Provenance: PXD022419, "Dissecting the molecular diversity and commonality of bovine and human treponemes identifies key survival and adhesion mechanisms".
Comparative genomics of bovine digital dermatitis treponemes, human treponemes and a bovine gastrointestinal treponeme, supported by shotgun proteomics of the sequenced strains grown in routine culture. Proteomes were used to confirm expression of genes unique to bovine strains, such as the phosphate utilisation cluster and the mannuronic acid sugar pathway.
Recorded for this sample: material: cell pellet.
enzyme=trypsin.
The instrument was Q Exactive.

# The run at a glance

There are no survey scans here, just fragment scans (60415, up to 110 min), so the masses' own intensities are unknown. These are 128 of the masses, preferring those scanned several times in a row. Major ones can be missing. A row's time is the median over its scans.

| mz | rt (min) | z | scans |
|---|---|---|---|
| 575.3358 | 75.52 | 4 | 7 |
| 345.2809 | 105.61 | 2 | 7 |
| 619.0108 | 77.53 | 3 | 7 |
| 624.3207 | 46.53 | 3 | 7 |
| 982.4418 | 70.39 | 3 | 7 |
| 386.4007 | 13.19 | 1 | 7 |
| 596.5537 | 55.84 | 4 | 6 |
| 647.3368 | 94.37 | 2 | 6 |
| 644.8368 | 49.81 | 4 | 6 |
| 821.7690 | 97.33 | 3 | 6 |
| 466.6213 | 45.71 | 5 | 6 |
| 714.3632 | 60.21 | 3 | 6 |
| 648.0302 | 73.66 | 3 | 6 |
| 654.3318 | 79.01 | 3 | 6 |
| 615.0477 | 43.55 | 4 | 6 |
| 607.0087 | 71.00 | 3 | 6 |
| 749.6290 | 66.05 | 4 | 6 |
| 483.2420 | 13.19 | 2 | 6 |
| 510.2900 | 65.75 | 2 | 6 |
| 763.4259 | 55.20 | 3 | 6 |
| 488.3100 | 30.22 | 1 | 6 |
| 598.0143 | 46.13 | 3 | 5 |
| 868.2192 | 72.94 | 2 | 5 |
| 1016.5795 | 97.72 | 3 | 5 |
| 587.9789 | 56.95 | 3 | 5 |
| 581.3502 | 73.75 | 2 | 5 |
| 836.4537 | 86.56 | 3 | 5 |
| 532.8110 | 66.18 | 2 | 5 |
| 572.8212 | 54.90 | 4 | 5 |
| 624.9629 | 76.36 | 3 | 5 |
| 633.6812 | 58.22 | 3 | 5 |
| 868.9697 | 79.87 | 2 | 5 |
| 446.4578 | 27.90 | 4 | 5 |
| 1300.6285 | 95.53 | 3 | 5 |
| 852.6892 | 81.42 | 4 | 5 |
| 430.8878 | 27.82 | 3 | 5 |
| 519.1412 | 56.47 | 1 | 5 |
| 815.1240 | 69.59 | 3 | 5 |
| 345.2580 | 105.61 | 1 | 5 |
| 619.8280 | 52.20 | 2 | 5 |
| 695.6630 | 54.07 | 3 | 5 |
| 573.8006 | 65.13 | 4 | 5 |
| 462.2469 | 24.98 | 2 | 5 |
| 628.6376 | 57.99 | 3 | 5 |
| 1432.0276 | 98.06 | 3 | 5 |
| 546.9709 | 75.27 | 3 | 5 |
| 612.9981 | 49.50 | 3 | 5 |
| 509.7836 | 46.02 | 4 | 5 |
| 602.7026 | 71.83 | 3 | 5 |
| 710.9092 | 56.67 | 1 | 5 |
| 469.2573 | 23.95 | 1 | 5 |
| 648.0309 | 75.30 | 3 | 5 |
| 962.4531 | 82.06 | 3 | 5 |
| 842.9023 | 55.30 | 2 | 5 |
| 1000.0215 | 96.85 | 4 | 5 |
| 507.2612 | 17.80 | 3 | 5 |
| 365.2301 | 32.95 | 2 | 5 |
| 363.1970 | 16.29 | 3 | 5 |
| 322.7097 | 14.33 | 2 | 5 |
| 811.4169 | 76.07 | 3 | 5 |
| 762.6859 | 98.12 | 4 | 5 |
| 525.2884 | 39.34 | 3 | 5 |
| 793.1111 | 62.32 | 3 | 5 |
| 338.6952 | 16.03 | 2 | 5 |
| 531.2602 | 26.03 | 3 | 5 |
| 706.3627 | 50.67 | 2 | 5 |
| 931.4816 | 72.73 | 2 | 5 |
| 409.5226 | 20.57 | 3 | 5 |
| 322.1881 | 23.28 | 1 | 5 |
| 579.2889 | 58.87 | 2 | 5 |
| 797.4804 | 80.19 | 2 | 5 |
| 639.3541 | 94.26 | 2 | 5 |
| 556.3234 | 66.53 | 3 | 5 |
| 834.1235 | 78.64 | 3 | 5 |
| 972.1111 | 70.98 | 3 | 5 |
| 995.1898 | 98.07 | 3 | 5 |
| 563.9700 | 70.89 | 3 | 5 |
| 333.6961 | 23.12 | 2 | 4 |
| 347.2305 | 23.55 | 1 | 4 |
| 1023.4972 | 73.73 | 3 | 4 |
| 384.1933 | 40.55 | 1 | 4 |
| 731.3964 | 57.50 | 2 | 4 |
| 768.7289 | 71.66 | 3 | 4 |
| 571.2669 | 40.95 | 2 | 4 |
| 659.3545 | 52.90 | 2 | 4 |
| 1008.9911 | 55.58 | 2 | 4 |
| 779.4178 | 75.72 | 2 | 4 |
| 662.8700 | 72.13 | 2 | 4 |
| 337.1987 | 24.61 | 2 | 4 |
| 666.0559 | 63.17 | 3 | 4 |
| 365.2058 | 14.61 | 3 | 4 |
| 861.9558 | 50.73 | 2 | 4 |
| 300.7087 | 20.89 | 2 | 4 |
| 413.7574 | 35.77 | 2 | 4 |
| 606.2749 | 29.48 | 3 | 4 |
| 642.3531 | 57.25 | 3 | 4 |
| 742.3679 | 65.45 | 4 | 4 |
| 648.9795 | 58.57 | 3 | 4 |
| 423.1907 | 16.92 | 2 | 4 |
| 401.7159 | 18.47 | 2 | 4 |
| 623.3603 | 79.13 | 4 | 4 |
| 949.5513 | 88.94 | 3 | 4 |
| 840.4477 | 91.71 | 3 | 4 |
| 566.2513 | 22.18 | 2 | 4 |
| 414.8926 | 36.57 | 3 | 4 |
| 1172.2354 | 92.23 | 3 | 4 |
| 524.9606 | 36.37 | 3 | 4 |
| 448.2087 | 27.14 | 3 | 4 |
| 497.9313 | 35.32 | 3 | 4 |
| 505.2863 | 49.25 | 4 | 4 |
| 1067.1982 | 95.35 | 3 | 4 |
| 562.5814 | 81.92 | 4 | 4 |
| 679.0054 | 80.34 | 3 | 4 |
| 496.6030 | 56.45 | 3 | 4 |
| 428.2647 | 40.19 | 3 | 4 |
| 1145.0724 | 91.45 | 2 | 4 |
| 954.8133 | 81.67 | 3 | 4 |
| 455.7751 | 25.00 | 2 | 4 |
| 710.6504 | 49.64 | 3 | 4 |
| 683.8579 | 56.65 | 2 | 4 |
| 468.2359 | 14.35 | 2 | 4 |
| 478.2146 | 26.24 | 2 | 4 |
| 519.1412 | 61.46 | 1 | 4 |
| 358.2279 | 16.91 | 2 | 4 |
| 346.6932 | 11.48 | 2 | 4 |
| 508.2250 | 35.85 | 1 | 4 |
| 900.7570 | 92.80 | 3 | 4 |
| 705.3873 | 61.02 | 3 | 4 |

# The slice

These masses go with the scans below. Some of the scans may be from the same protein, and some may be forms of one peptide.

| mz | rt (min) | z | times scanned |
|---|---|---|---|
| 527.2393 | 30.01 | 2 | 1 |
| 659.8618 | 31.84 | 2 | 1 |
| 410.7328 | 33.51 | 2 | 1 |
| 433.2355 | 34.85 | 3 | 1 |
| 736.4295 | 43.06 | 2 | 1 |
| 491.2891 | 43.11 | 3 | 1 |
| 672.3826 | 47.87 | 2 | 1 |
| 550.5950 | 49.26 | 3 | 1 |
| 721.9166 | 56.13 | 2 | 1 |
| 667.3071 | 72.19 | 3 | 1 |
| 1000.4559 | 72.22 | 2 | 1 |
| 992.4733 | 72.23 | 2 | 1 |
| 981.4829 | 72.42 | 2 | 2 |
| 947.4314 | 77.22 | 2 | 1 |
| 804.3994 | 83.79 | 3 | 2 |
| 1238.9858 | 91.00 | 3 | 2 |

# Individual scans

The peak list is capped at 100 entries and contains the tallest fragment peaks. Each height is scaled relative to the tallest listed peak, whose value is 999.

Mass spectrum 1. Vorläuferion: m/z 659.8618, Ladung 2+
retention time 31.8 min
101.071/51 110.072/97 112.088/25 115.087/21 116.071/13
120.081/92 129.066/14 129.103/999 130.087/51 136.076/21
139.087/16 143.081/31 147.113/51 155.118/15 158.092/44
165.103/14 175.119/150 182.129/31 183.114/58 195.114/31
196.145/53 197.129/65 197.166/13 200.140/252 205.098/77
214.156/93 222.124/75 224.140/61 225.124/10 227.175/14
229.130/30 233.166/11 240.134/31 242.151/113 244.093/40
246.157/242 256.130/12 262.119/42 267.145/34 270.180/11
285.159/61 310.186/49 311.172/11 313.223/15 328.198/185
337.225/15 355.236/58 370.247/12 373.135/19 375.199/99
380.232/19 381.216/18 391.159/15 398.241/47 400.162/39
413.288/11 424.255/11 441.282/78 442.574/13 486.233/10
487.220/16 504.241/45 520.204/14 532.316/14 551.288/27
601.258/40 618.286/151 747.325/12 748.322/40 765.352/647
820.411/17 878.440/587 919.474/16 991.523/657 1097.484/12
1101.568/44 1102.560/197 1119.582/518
Annotated peaks:
175.119: y1
246.157: y2
375.199: y3
504.241: y4
618.286: y5
765.352: y6
878.440: y7
991.523: y8
1119.582: y9
200.140: b2
328.198: b3
441.282: b4
158.092: y1-NH3
229.130: y2-NH3
486.233: y4-H2O
487.220: y4-NH3
601.258: y5-NH3
748.322: y6-NH3
1101.568: y9-H2O
1102.560: y9-NH3
551.288: y9-H2O++
182.129: b2-H2O
183.114: b2-NH3
310.186: b3-H2O
311.172: b3-NH3
424.255: b4-NH3
413.288: a4
214.156: internal QL-CO
227.175: internal LI
242.151: internal QL
244.093: internal NE
262.119: internal FN
355.236: internal QLI
370.247: internal KQL
373.135: internal NEE
391.159: internal FNE
520.204: internal FNEE
101.071: imm Q
112.088: imm R-NH3
120.081: imm F
Peptide: AKQLIFNEEAR [tentative, 50%] or AKQLLFNEEAR [tentative, 50%]

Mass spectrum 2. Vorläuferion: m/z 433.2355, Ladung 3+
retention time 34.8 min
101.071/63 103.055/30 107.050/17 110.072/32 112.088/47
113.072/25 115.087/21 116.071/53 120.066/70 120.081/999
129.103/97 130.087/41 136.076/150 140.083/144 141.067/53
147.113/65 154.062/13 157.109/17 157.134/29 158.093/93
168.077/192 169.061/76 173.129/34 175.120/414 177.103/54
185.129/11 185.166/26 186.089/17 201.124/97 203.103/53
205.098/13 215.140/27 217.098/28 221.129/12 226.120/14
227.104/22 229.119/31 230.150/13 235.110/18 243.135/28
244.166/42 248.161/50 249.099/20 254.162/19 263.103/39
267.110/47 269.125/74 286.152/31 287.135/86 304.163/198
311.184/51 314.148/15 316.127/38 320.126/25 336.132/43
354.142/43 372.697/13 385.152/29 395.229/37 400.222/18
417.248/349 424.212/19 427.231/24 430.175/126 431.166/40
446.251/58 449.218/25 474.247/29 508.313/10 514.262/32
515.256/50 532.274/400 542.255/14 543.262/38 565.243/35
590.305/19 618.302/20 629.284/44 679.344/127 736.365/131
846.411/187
Annotated peaks: nothing assigned
Peptide: none found

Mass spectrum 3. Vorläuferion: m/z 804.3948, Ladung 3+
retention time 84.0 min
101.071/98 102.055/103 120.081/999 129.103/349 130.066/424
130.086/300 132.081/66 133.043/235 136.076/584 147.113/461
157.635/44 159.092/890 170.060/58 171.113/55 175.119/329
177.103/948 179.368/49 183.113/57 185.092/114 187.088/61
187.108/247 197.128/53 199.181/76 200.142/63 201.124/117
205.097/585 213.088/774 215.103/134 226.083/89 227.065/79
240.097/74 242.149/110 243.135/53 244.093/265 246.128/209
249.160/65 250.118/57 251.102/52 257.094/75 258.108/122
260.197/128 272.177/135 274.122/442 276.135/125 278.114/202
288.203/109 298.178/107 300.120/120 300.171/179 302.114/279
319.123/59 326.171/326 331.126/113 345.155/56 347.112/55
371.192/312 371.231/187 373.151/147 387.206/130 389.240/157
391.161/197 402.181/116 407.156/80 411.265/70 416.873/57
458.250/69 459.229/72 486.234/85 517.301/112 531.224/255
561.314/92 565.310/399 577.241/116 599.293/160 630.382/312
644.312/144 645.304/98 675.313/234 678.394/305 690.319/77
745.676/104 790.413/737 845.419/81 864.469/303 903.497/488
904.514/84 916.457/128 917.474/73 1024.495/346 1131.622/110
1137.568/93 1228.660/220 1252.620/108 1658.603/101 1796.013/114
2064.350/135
Annotated peaks:
147.113: y1
260.197: y2
389.240: y3
517.301: y4
630.382: y5
790.413: y6
903.497: y7
1228.660: y10
205.097: b2
276.135: b3
391.161: b4
577.241: b5
690.319: b6
129.103: y1-H2O
130.086: y1-NH3
371.231: y3-H2O
187.088: b2-H2O
373.151: b4-H2O
177.103: a2
185.092: internal SP
213.088: internal PD
226.083: internal NE-H2O
240.097: internal QE-H2O
242.149: internal LQ
243.135: internal EI
244.093: internal NE
246.128: internal LC(cam)-CO
250.118: internal YN-CO
258.108: internal QE
272.177: internal WL-CO
274.122: internal LC(cam)
278.114: internal YN
300.120: internal SPD
300.171: internal WL
302.114: internal DW
326.171: internal PDI
331.126: internal NES
371.192: internal LQE
387.206: internal ILC(cam)
402.181: internal C(cam)LQ
407.156: internal YNE
486.234: internal ADWL
531.224: internal C(cam)LQE
101.071: imm Q
102.055: imm E
120.081: imm F
133.043: imm C(cam)
136.076: imm Y
159.092: imm W
Peptide: GFADWLYNESPDILC(cam)LQEIK [confident, 99%]

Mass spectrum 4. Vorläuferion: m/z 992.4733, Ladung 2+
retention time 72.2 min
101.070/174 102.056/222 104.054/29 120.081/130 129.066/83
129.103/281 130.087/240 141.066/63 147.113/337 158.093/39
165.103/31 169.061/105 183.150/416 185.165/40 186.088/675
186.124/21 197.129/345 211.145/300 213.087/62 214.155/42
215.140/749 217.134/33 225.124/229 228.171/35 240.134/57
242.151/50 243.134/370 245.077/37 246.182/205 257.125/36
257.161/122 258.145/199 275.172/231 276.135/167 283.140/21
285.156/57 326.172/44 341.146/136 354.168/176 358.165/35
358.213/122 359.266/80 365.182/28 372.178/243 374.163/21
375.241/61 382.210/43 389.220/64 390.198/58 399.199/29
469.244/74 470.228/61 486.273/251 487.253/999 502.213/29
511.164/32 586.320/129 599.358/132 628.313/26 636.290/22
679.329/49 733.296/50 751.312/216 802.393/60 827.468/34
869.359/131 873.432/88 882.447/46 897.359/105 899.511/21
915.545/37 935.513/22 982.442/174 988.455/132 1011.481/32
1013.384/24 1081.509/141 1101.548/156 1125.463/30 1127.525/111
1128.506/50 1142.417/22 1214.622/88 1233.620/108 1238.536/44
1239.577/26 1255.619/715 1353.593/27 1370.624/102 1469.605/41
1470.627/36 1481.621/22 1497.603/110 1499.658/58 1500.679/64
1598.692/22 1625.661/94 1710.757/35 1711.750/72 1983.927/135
Annotated peaks:
147.113: y1
246.182: y2
359.266: y3
1011.481: y9
1255.619: y11
628.313: y11++
1370.624: y12
1499.658: y13
243.134: b2
372.178: b3
1238.536: b10
1497.603: b13
1625.661: b14
129.103: y1-H2O
130.087: y1-NH3
228.171: y2-H2O
1353.593: y12-NH3
225.124: b2-H2O
354.168: b3-H2O
102.056: a1
215.140: a2
1983.927: parent
257.125: internal GAQ
101.070: imm Q
104.054: imm M
120.081: imm F
Peptide: EIELEDPFENMGAQLVK with a sodium ion in place of a proton (+21.982 Da); the site is not settled [fairly confident, 90%]

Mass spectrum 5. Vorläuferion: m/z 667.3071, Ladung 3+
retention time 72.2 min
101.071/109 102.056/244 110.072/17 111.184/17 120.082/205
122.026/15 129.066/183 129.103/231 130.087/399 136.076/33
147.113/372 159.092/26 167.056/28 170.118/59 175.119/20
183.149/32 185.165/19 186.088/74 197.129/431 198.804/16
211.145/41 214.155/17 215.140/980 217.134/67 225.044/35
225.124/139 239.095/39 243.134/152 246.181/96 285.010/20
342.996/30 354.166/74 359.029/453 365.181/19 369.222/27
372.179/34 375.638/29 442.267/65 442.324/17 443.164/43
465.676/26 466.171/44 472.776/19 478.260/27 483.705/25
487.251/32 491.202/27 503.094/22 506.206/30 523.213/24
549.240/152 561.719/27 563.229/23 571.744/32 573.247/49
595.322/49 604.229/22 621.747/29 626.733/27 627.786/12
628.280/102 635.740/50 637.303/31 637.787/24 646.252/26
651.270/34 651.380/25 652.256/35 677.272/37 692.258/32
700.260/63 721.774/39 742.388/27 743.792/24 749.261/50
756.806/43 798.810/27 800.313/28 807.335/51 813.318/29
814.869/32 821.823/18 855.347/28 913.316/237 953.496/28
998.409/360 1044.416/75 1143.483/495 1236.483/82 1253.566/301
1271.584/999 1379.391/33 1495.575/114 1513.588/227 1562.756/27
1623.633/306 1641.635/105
Annotated peaks:
147.113: y1
246.181: y2
814.869: y14++
243.134: b2
372.179: b3
652.256: b5
1513.588: b13
1641.635: b14
129.103: y1-H2O
130.087: y1-NH3
225.124: b2-H2O
354.166: b3-H2O
749.261: b6-H2O
1236.483: b10-H2O
1495.575: b13-H2O
1623.633: b14-H2O
102.056: a1
215.140: a2
101.071: imm Q
120.082: imm F
Peptide: EIELEDPFENMGAQLVK with a calcium ion in place of two protons (+37.947 Da) (unlocalised) [tentative, 40%]

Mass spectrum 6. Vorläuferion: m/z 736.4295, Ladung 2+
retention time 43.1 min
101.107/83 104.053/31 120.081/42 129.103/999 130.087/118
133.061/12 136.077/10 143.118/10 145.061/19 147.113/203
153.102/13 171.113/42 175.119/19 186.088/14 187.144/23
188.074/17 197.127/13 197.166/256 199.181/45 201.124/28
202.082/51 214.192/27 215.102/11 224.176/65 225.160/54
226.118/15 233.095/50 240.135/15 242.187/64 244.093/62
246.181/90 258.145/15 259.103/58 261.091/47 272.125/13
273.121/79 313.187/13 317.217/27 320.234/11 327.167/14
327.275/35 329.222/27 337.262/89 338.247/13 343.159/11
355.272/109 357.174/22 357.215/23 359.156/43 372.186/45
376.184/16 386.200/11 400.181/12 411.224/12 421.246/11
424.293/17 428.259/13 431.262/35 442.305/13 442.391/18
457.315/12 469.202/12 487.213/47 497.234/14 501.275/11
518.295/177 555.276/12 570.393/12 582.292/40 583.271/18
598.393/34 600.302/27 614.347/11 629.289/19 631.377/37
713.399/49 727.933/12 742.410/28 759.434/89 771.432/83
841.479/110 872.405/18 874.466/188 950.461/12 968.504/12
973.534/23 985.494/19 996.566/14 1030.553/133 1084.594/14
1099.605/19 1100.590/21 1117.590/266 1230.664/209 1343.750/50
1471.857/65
Annotated peaks:
147.113: y1
246.181: y2
317.217: y3
431.262: y4
518.295: y5
631.377: y6
759.434: y7
874.466: y8
973.534: y9
1030.553: y10
1117.590: y11
1230.664: y12
1343.750: y13
242.187: b2
355.272: b3
442.305: b4
598.393: b6
357.215: b7++
841.479: b8
421.246: b8++
129.103: y1-H2O
130.087: y1-NH3
501.275: y5-NH3
614.347: y6-NH3
742.410: y7-NH3
224.176: b2-H2O
225.160: b2-NH3
337.262: b3-H2O
338.247: b3-NH3
424.293: b4-H2O
101.107: a1
214.192: a2
327.275: a3
1471.857: parent
143.118: internal AV-CO
145.061: internal SG
171.113: internal AV
186.088: internal NA
201.124: internal LS
202.082: internal SN
215.102: internal VD
240.135: internal LSG-H2O
244.093: internal DQ
258.145: internal LSG
272.125: internal GVD
273.121: internal SNA
343.159: internal VDQ
359.156: internal SGVD
372.186: internal SNAV
400.181: internal GVDQ
Peptide: KLLSGVDQISNAVK [confident, 99%]

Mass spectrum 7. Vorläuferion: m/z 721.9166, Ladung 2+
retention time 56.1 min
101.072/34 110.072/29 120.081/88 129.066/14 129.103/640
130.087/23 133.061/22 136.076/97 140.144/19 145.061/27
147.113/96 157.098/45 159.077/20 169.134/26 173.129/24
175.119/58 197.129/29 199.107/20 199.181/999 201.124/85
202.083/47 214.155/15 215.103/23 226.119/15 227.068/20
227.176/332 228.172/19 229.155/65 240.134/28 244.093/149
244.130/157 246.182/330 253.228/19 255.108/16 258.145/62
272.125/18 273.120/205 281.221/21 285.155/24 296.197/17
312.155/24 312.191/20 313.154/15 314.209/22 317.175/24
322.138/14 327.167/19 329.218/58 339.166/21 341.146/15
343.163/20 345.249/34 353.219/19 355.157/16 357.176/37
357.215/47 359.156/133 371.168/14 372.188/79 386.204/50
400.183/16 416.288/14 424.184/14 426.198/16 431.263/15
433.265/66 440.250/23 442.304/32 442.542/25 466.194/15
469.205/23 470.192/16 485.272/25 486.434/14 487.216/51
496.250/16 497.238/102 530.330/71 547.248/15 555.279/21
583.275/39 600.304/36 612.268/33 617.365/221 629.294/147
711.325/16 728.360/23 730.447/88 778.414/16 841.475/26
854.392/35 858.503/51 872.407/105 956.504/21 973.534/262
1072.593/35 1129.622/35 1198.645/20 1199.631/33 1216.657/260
Annotated peaks:
246.182: y2
345.249: y3
416.288: y4
530.330: y5
617.365: y6
730.447: y7
858.503: y8
973.534: y9
1072.593: y10
1129.622: y11
1216.657: y12
227.176: b2
314.209: b3
228.172: y2-H2O
229.155: y2-NH3
357.215: y7-NH3++
841.475: y8-NH3
956.504: y9-NH3
1198.645: y12-H2O
1199.631: y12-NH3
296.197: b3-H2O
353.219: b4-H2O
199.181: a2
129.103: internal GV-CO
145.061: internal SG
157.098: internal GV
173.129: internal LS-CO
201.124: internal LS
202.083: internal SN
215.103: internal VD
226.119: internal SGV-H2O
240.134: internal LSG-H2O
244.093: internal DQ
244.130: internal SGV
255.108: internal SNA-H2O
258.145: internal LSG
272.125: internal GVD
273.120: internal SNA
285.155: internal NAV
343.163: internal VDQ
357.176: internal DQI
359.156: internal SGVD
372.188: internal SNAV
386.204: internal ISNA
400.183: internal GVDQ
101.072: imm Q
Peptide: LLSGVDQISNAVKV [confident, 99%]

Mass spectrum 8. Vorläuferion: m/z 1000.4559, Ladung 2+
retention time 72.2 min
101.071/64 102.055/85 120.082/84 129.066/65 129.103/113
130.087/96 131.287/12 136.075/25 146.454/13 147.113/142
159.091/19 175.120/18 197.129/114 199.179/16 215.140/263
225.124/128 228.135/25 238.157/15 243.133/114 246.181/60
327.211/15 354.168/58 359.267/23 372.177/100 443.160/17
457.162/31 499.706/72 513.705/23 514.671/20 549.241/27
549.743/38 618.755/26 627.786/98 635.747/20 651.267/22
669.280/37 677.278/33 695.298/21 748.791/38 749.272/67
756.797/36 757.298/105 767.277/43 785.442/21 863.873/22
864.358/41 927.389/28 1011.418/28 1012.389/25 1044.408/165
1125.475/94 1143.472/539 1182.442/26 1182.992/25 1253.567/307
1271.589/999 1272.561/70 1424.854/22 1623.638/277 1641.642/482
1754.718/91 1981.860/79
Annotated peaks:
147.113: y1
246.181: y2
359.267: y3
243.133: b2
372.177: b3
767.277: b6
1641.642: b14
1754.718: b15
129.103: y1-H2O
130.087: y1-NH3
225.124: b2-H2O
354.168: b3-H2O
749.272: b6-H2O
1623.638: b14-H2O
102.055: a1
215.140: a2
101.071: imm Q
120.082: imm F
Peptide: EIELEDPFENMGAQLVK with a calcium ion in place of two protons (+37.947 Da); the site is not settled [tentative, 40%]

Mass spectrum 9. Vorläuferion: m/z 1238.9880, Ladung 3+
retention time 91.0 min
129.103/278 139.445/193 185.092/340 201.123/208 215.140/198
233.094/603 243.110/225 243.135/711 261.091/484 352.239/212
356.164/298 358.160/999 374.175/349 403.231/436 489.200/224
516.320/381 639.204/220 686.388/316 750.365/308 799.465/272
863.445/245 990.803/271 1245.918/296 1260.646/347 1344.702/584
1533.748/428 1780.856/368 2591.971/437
Annotated peaks:
403.231: y4
516.320: y5
1260.646: y12
261.091: b2
374.175: b3
129.103: y1-H2O
201.123: y2-NH3
356.164: b3-H2O
233.094: a2
358.160: internal LED
489.200: internal MLED
Peptide: EMLEDIAILTGGQ(deam)VISEELGLKLETADISQLGQAK selected as M+1 [tentative, 45%] or EMLEDIAILTGGQVISEELGLKLETADISQLGQAK selected as M+2 [doubtful, 15%]

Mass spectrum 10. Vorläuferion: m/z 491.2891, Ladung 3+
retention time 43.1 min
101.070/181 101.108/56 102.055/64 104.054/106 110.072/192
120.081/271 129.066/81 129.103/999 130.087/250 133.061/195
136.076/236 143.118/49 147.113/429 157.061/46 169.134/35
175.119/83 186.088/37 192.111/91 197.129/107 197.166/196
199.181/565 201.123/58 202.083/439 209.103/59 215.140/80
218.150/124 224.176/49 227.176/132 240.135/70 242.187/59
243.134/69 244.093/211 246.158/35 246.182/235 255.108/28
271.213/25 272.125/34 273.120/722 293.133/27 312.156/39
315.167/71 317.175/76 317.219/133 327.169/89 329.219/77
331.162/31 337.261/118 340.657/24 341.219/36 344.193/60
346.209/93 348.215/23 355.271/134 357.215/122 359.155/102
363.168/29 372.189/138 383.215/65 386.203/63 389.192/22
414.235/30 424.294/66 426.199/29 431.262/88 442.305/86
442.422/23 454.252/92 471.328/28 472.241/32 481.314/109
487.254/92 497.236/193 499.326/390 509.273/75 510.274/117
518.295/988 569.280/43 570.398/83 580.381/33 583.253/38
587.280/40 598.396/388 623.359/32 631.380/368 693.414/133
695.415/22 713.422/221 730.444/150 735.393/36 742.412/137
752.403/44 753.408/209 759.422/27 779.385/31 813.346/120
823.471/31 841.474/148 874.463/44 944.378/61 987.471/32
Same neutral mass as scan 6, in a different charge state and at about the same time. The peaks in common include scan 6's b8, y1, y2, y3, y4, y5, y6 and y8.
Annotated peaks:
147.113: y1
246.182: y2
317.219: y3
431.262: y4
518.295: y5
631.380: y6
874.463: y8
242.187: b2
355.271: b3
442.305: b4
499.326: b5
598.396: b6
713.422: b7
357.215: b7++
841.474: b8
129.103: y1-H2O
130.087: y1-NH3
414.235: y4-NH3
742.412: y7-NH3
224.176: b2-H2O
337.261: b3-H2O
169.134: b3-H2O++
424.294: b4-H2O
481.314: b5-H2O
580.381: b6-H2O
695.415: b7-H2O
823.471: b8-H2O
101.108: a1
471.328: a5
570.398: a6
255.108: internal SNA-H2O
272.125: internal GVD
273.120: internal SNA
315.167: internal ISN
359.155: internal SGVD
372.189: internal SNAV
386.203: internal ISNA
101.070: imm Q
Peptide: KLLSGVDQISNAVK [confident, 99%]

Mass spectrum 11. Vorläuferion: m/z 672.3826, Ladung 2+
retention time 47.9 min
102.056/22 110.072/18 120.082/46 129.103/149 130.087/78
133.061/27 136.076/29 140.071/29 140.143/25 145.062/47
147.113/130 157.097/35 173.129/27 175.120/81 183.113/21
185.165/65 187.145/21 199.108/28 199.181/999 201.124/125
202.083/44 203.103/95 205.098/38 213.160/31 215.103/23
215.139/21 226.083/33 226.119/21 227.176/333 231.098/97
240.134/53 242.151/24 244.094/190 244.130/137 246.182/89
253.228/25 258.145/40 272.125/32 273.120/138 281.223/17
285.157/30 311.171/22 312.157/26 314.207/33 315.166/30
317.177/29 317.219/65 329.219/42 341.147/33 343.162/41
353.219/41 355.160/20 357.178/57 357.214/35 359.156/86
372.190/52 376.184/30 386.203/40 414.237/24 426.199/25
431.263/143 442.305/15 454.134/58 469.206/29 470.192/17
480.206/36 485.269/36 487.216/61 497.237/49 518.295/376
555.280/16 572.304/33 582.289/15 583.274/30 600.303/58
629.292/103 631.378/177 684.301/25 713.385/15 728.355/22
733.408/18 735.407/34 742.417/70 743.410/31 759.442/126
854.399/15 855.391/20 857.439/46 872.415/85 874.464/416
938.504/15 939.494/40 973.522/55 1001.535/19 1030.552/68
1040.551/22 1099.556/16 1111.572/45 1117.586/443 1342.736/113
Relative to scan 7, the neutral mass is about 99.07 Da lighter. Shared peaks include scan 7's b2 and b3. Shifted by that mass: that scan's y2 to 147.113 (y1 here), y3 to 246.182 (y2 here), y4 to 317.219 (y3 here), y5 to 431.263 (y4 here), y6 to 518.295 (y5 here).
Annotated peaks:
147.113: y1
246.182: y2
317.219: y3
431.263: y4
518.295: y5
631.378: y6
759.442: y7
874.464: y8
1030.552: y10
1117.586: y11
227.176: b2
314.207: b3
713.385: b7
129.103: y1-H2O
130.087: y1-NH3
414.237: y4-NH3
742.417: y7-NH3
857.439: y8-NH3
353.219: b4-H2O
199.181: a2
145.062: internal SG
157.097: internal GV
173.129: internal LS-CO
183.113: internal LS-H2O
201.124: internal LS
202.083: internal SN
215.103: internal VD
226.119: internal SGV-H2O
240.134: internal LSG-H2O
242.151: internal QI
244.094: internal DQ
244.130: internal SGV
258.145: internal LSG
272.125: internal GVD
273.120: internal SNA
285.157: internal NAV
315.166: internal ISN
343.162: internal VDQ
357.178: internal DQI
357.214: internal LSGV
359.156: internal SGVD
372.190: internal SNAV
386.203: internal ISNA
Peptide: LLSGVDQISNAVK [confident, 99%]

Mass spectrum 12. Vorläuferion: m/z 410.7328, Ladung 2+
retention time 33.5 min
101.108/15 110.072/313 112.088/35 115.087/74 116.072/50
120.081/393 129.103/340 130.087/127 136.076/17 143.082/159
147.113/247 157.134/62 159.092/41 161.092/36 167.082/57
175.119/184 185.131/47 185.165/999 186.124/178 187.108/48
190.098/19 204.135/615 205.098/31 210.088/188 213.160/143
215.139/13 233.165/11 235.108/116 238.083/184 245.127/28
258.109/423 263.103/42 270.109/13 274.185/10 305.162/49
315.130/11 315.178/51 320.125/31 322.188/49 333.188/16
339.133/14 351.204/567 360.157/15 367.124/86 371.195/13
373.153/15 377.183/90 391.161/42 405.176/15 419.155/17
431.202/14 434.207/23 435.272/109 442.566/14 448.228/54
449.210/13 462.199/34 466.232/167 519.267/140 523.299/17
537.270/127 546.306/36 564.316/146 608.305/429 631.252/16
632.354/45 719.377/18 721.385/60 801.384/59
Annotated peaks:
147.113: y1
204.135: y2
351.204: y3
466.232: y4
537.270: y5
608.305: y6
721.385: y7
213.160: b2
129.103: y1-H2O
130.087: y1-NH3
186.124: y2-H2O
187.108: y2-NH3
185.165: a2
115.087: internal AA-CO
143.082: internal AA
157.134: internal IA-CO
185.131: internal IA
205.098: internal FG
235.108: internal DF-CO
258.109: internal AAD
263.103: internal DF
320.125: internal DFG
371.195: internal IAAD
391.161: internal ADFG
405.176: internal AADF
101.108: imm K
120.081: imm F
Peptide: VIAADFGK [confident, 99%]

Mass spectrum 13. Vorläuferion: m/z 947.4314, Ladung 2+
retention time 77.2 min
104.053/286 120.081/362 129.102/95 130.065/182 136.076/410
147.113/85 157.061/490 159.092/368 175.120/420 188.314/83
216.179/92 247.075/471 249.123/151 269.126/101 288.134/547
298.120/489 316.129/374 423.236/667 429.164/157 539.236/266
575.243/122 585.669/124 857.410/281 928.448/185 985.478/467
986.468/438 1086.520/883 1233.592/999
Annotated peaks:
175.120: y1
423.236: y3
857.410: y7
928.448: y8
985.478: y9
1086.520: y10
1233.592: y11
316.129: b2
298.120: b2-H2O
429.164: b3-H2O
288.134: a2
247.075: internal MD
249.123: internal FT
104.053: imm M
120.081: imm F
136.076: imm Y
159.092: imm W
Peptide: EWMDVFTGAGYVDTFR [confident, 99%]

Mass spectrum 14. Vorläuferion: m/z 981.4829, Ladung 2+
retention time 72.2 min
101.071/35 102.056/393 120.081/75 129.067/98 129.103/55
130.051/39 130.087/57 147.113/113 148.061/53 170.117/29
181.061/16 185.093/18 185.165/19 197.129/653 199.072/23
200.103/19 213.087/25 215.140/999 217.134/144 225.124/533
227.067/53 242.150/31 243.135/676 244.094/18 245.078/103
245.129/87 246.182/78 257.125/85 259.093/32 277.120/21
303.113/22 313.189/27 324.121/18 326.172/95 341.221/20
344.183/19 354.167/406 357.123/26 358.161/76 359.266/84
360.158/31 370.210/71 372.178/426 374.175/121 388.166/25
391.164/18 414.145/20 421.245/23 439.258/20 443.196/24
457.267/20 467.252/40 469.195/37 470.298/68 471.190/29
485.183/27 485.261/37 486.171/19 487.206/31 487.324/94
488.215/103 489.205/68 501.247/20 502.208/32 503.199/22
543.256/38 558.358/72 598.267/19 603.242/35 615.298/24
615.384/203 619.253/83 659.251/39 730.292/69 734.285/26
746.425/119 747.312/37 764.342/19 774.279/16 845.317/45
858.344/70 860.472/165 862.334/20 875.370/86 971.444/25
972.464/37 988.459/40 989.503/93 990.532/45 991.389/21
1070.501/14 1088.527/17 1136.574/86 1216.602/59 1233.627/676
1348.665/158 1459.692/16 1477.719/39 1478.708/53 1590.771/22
Against scan 4, this peptide measures about 21.98 Da lighter. Shared peaks include scan 4's b2, b3, y1, y2 and y3. Moved by the same mass: scan 4's y9 to 989.503, y11 to 1233.627, y12 to 1348.665.
Annotated peaks:
147.113: y1
246.182: y2
359.266: y3
487.324: y4
558.358: y5
615.384: y6
746.425: y7
860.472: y8
989.503: y9
1136.574: y10
1233.627: y11
1348.665: y12
1477.719: y13
1590.771: y14
243.135: b2
372.178: b3
485.261: b4
129.103: y1-H2O
130.087: y1-NH3
470.298: y4-NH3
1216.602: y11-NH3
1459.692: y13-H2O
225.124: b2-H2O
354.167: b3-H2O
467.252: b4-H2O
102.056: a1
215.140: a2
344.183: a3
457.267: a4
972.464: parent-H2O++
129.067: internal GA
185.093: internal DP-CO
200.103: internal AQ
213.087: internal DP
217.134: internal PF-CO
227.067: internal ED-H2O
242.150: internal QL
244.094: internal EN
245.078: internal ED
245.129: internal PF
257.125: internal GAQ
277.120: internal FE
303.113: internal NMG
313.189: internal AQL
341.221: internal QLV
358.161: internal LED
360.158: internal DPF
370.210: internal GAQL
374.175: internal PFE
388.166: internal MGAQ
391.164: internal FEN
487.206: internal ELED
488.215: internal PFEN
619.253: internal PFENM
101.071: imm Q
120.081: imm F
Peptide: EIELEDPFENMGAQLVK [confident, 99%]

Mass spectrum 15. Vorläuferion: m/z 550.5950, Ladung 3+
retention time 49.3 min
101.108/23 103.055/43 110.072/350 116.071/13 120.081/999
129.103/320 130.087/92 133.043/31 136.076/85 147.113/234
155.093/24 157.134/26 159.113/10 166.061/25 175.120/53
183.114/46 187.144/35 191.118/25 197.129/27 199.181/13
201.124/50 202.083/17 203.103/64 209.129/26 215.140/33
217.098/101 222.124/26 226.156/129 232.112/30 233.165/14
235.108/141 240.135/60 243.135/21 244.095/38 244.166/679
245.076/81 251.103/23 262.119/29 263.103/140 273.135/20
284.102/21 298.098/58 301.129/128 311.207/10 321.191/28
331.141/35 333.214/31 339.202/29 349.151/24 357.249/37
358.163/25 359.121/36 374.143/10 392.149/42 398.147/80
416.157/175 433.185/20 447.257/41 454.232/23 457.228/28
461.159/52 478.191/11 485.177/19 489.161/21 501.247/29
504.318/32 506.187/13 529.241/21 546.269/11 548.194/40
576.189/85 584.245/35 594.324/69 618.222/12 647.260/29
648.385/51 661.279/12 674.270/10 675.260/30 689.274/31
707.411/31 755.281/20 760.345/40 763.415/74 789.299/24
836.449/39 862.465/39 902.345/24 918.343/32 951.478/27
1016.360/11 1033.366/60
Annotated peaks:
147.113: y1
244.166: y2
357.249: y3
504.318: y4
529.241: b4
689.274: b5
647.260: b10++
129.103: y1-H2O
130.087: y1-NH3
226.156: y2-H2O
201.124: a2
501.247: a4
661.279: a5
244.095: internal NE
245.076: internal ED
273.135: internal YH-CO
298.098: internal HC(cam)
301.129: internal YH
359.121: internal NED
416.157: internal DYH
461.159: internal YHC(cam)
506.187: internal NEDF
576.189: internal DYHC(cam)
101.108: imm K
110.072: imm H
120.081: imm F
133.043: imm C(cam)
136.076: imm Y
Peptide: IDYHC(cam)VNEDFLPK [confident, 99%]
Further peaks fit a co-eluting peptide: FDEIFNSVK (2+, m/z 549.78): b2 263.103, y3 333.214, b3 392.149, y4 447.257, y5 594.324, y6 707.411, y7 836.449, y8 951.478

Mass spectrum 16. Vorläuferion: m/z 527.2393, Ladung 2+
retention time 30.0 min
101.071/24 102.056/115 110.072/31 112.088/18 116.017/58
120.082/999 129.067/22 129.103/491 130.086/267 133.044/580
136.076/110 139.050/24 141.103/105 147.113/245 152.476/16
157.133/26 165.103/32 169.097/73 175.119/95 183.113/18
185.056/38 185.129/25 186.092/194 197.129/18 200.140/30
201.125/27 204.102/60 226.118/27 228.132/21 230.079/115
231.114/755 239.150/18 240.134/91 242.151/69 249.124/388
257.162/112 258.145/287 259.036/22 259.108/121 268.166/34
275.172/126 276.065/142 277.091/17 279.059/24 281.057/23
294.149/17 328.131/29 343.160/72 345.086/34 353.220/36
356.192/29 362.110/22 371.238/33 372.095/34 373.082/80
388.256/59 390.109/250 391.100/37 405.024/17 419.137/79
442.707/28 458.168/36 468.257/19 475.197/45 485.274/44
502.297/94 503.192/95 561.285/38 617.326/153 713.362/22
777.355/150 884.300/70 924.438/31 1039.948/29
Annotated peaks:
147.113: y1
275.172: y2
388.256: y3
502.297: y4
617.326: y5
777.355: y6
129.103: y1-H2O
130.086: y1-NH3
257.162: y2-H2O
258.145: y2-NH3
485.274: y4-NH3
259.108: b2-H2O
419.137: b3-H2O
102.056: a1
249.124: a2
200.140: internal NL-CO
228.132: internal NL
230.079: internal DN
242.151: internal LQ
276.065: internal C(cam)D
343.160: internal DNL
356.192: internal NLQ
390.109: internal C(cam)DN
503.192: internal C(cam)DNL
101.071: imm Q
120.082: imm F
133.044: imm C(cam)
Peptide: EFC(cam)DNLQK [confident, 99%]

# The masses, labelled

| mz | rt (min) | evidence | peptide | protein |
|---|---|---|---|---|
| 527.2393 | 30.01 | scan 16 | EFC(cam)DNLQK | exoA |
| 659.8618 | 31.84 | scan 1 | AKQLIFNEEAR (I or L uncertain) | groL |
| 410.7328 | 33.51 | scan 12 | VIAADFGK | exoA |
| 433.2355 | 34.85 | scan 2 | no label | - |
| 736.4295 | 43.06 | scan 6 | KLLSGVDQISNAVK | groL |
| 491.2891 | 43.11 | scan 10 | KLLSGVDQISNAVK | groL |
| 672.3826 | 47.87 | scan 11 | LLSGVDQISNAVK | groL |
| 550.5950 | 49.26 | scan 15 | IDYHC(cam)VNEDFLPK | exoA |
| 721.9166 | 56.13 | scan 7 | LLSGVDQISNAVKV | groL |
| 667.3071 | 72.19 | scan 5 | EIELEDPFENMGAQLVK, carrying a calcium ion in place of two protons (+37.947 Da) at an undetermined site (only a guess) | groL, if the peptide is right |
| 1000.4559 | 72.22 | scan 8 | EIELEDPFENMGAQLVK with a calcium ion in place of two protons (+37.947 Da); the site is not settled (only a guess) | groL, if the peptide is right |
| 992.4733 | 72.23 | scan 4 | EIELEDPFENMGAQLVK, carrying a sodium ion in place of a proton (+21.982 Da) at an undetermined site | groL |
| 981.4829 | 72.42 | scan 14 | EIELEDPFENMGAQLVK | groL |
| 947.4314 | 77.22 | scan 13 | EWMDVFTGAGYVDTFR | exoA |
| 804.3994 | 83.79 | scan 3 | GFADWLYNESPDILC(cam)LQEIK | exoA |
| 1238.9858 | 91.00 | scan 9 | EMLEDIAILTGGQ(deam)VISEELGLKLETADISQLGQAK selected as M+1 (only a guess) | a variant or close relative of groL, if the peptide is right |

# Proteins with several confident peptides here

- Scans 1, 4, 6, 7, 10, 11 and 14: 5 peptides of Chaperonin GroEL (groL, A0A0B7GQ81, Treponema phagedenis). These scans cover residues 2-12, 14-28 and 58-74 of its 544 residues. Scans 5, 8 and 9 may belong here too.
- Scans 3, 12, 13, 15 and 16: 5 peptides of Exodeoxyribonuclease (exoA, A0A0B7GZ74, Treponema phagedenis). These scans cover residues 19-38, 98-105, 135-142, 180-195 and 222-234 of its 258 residues.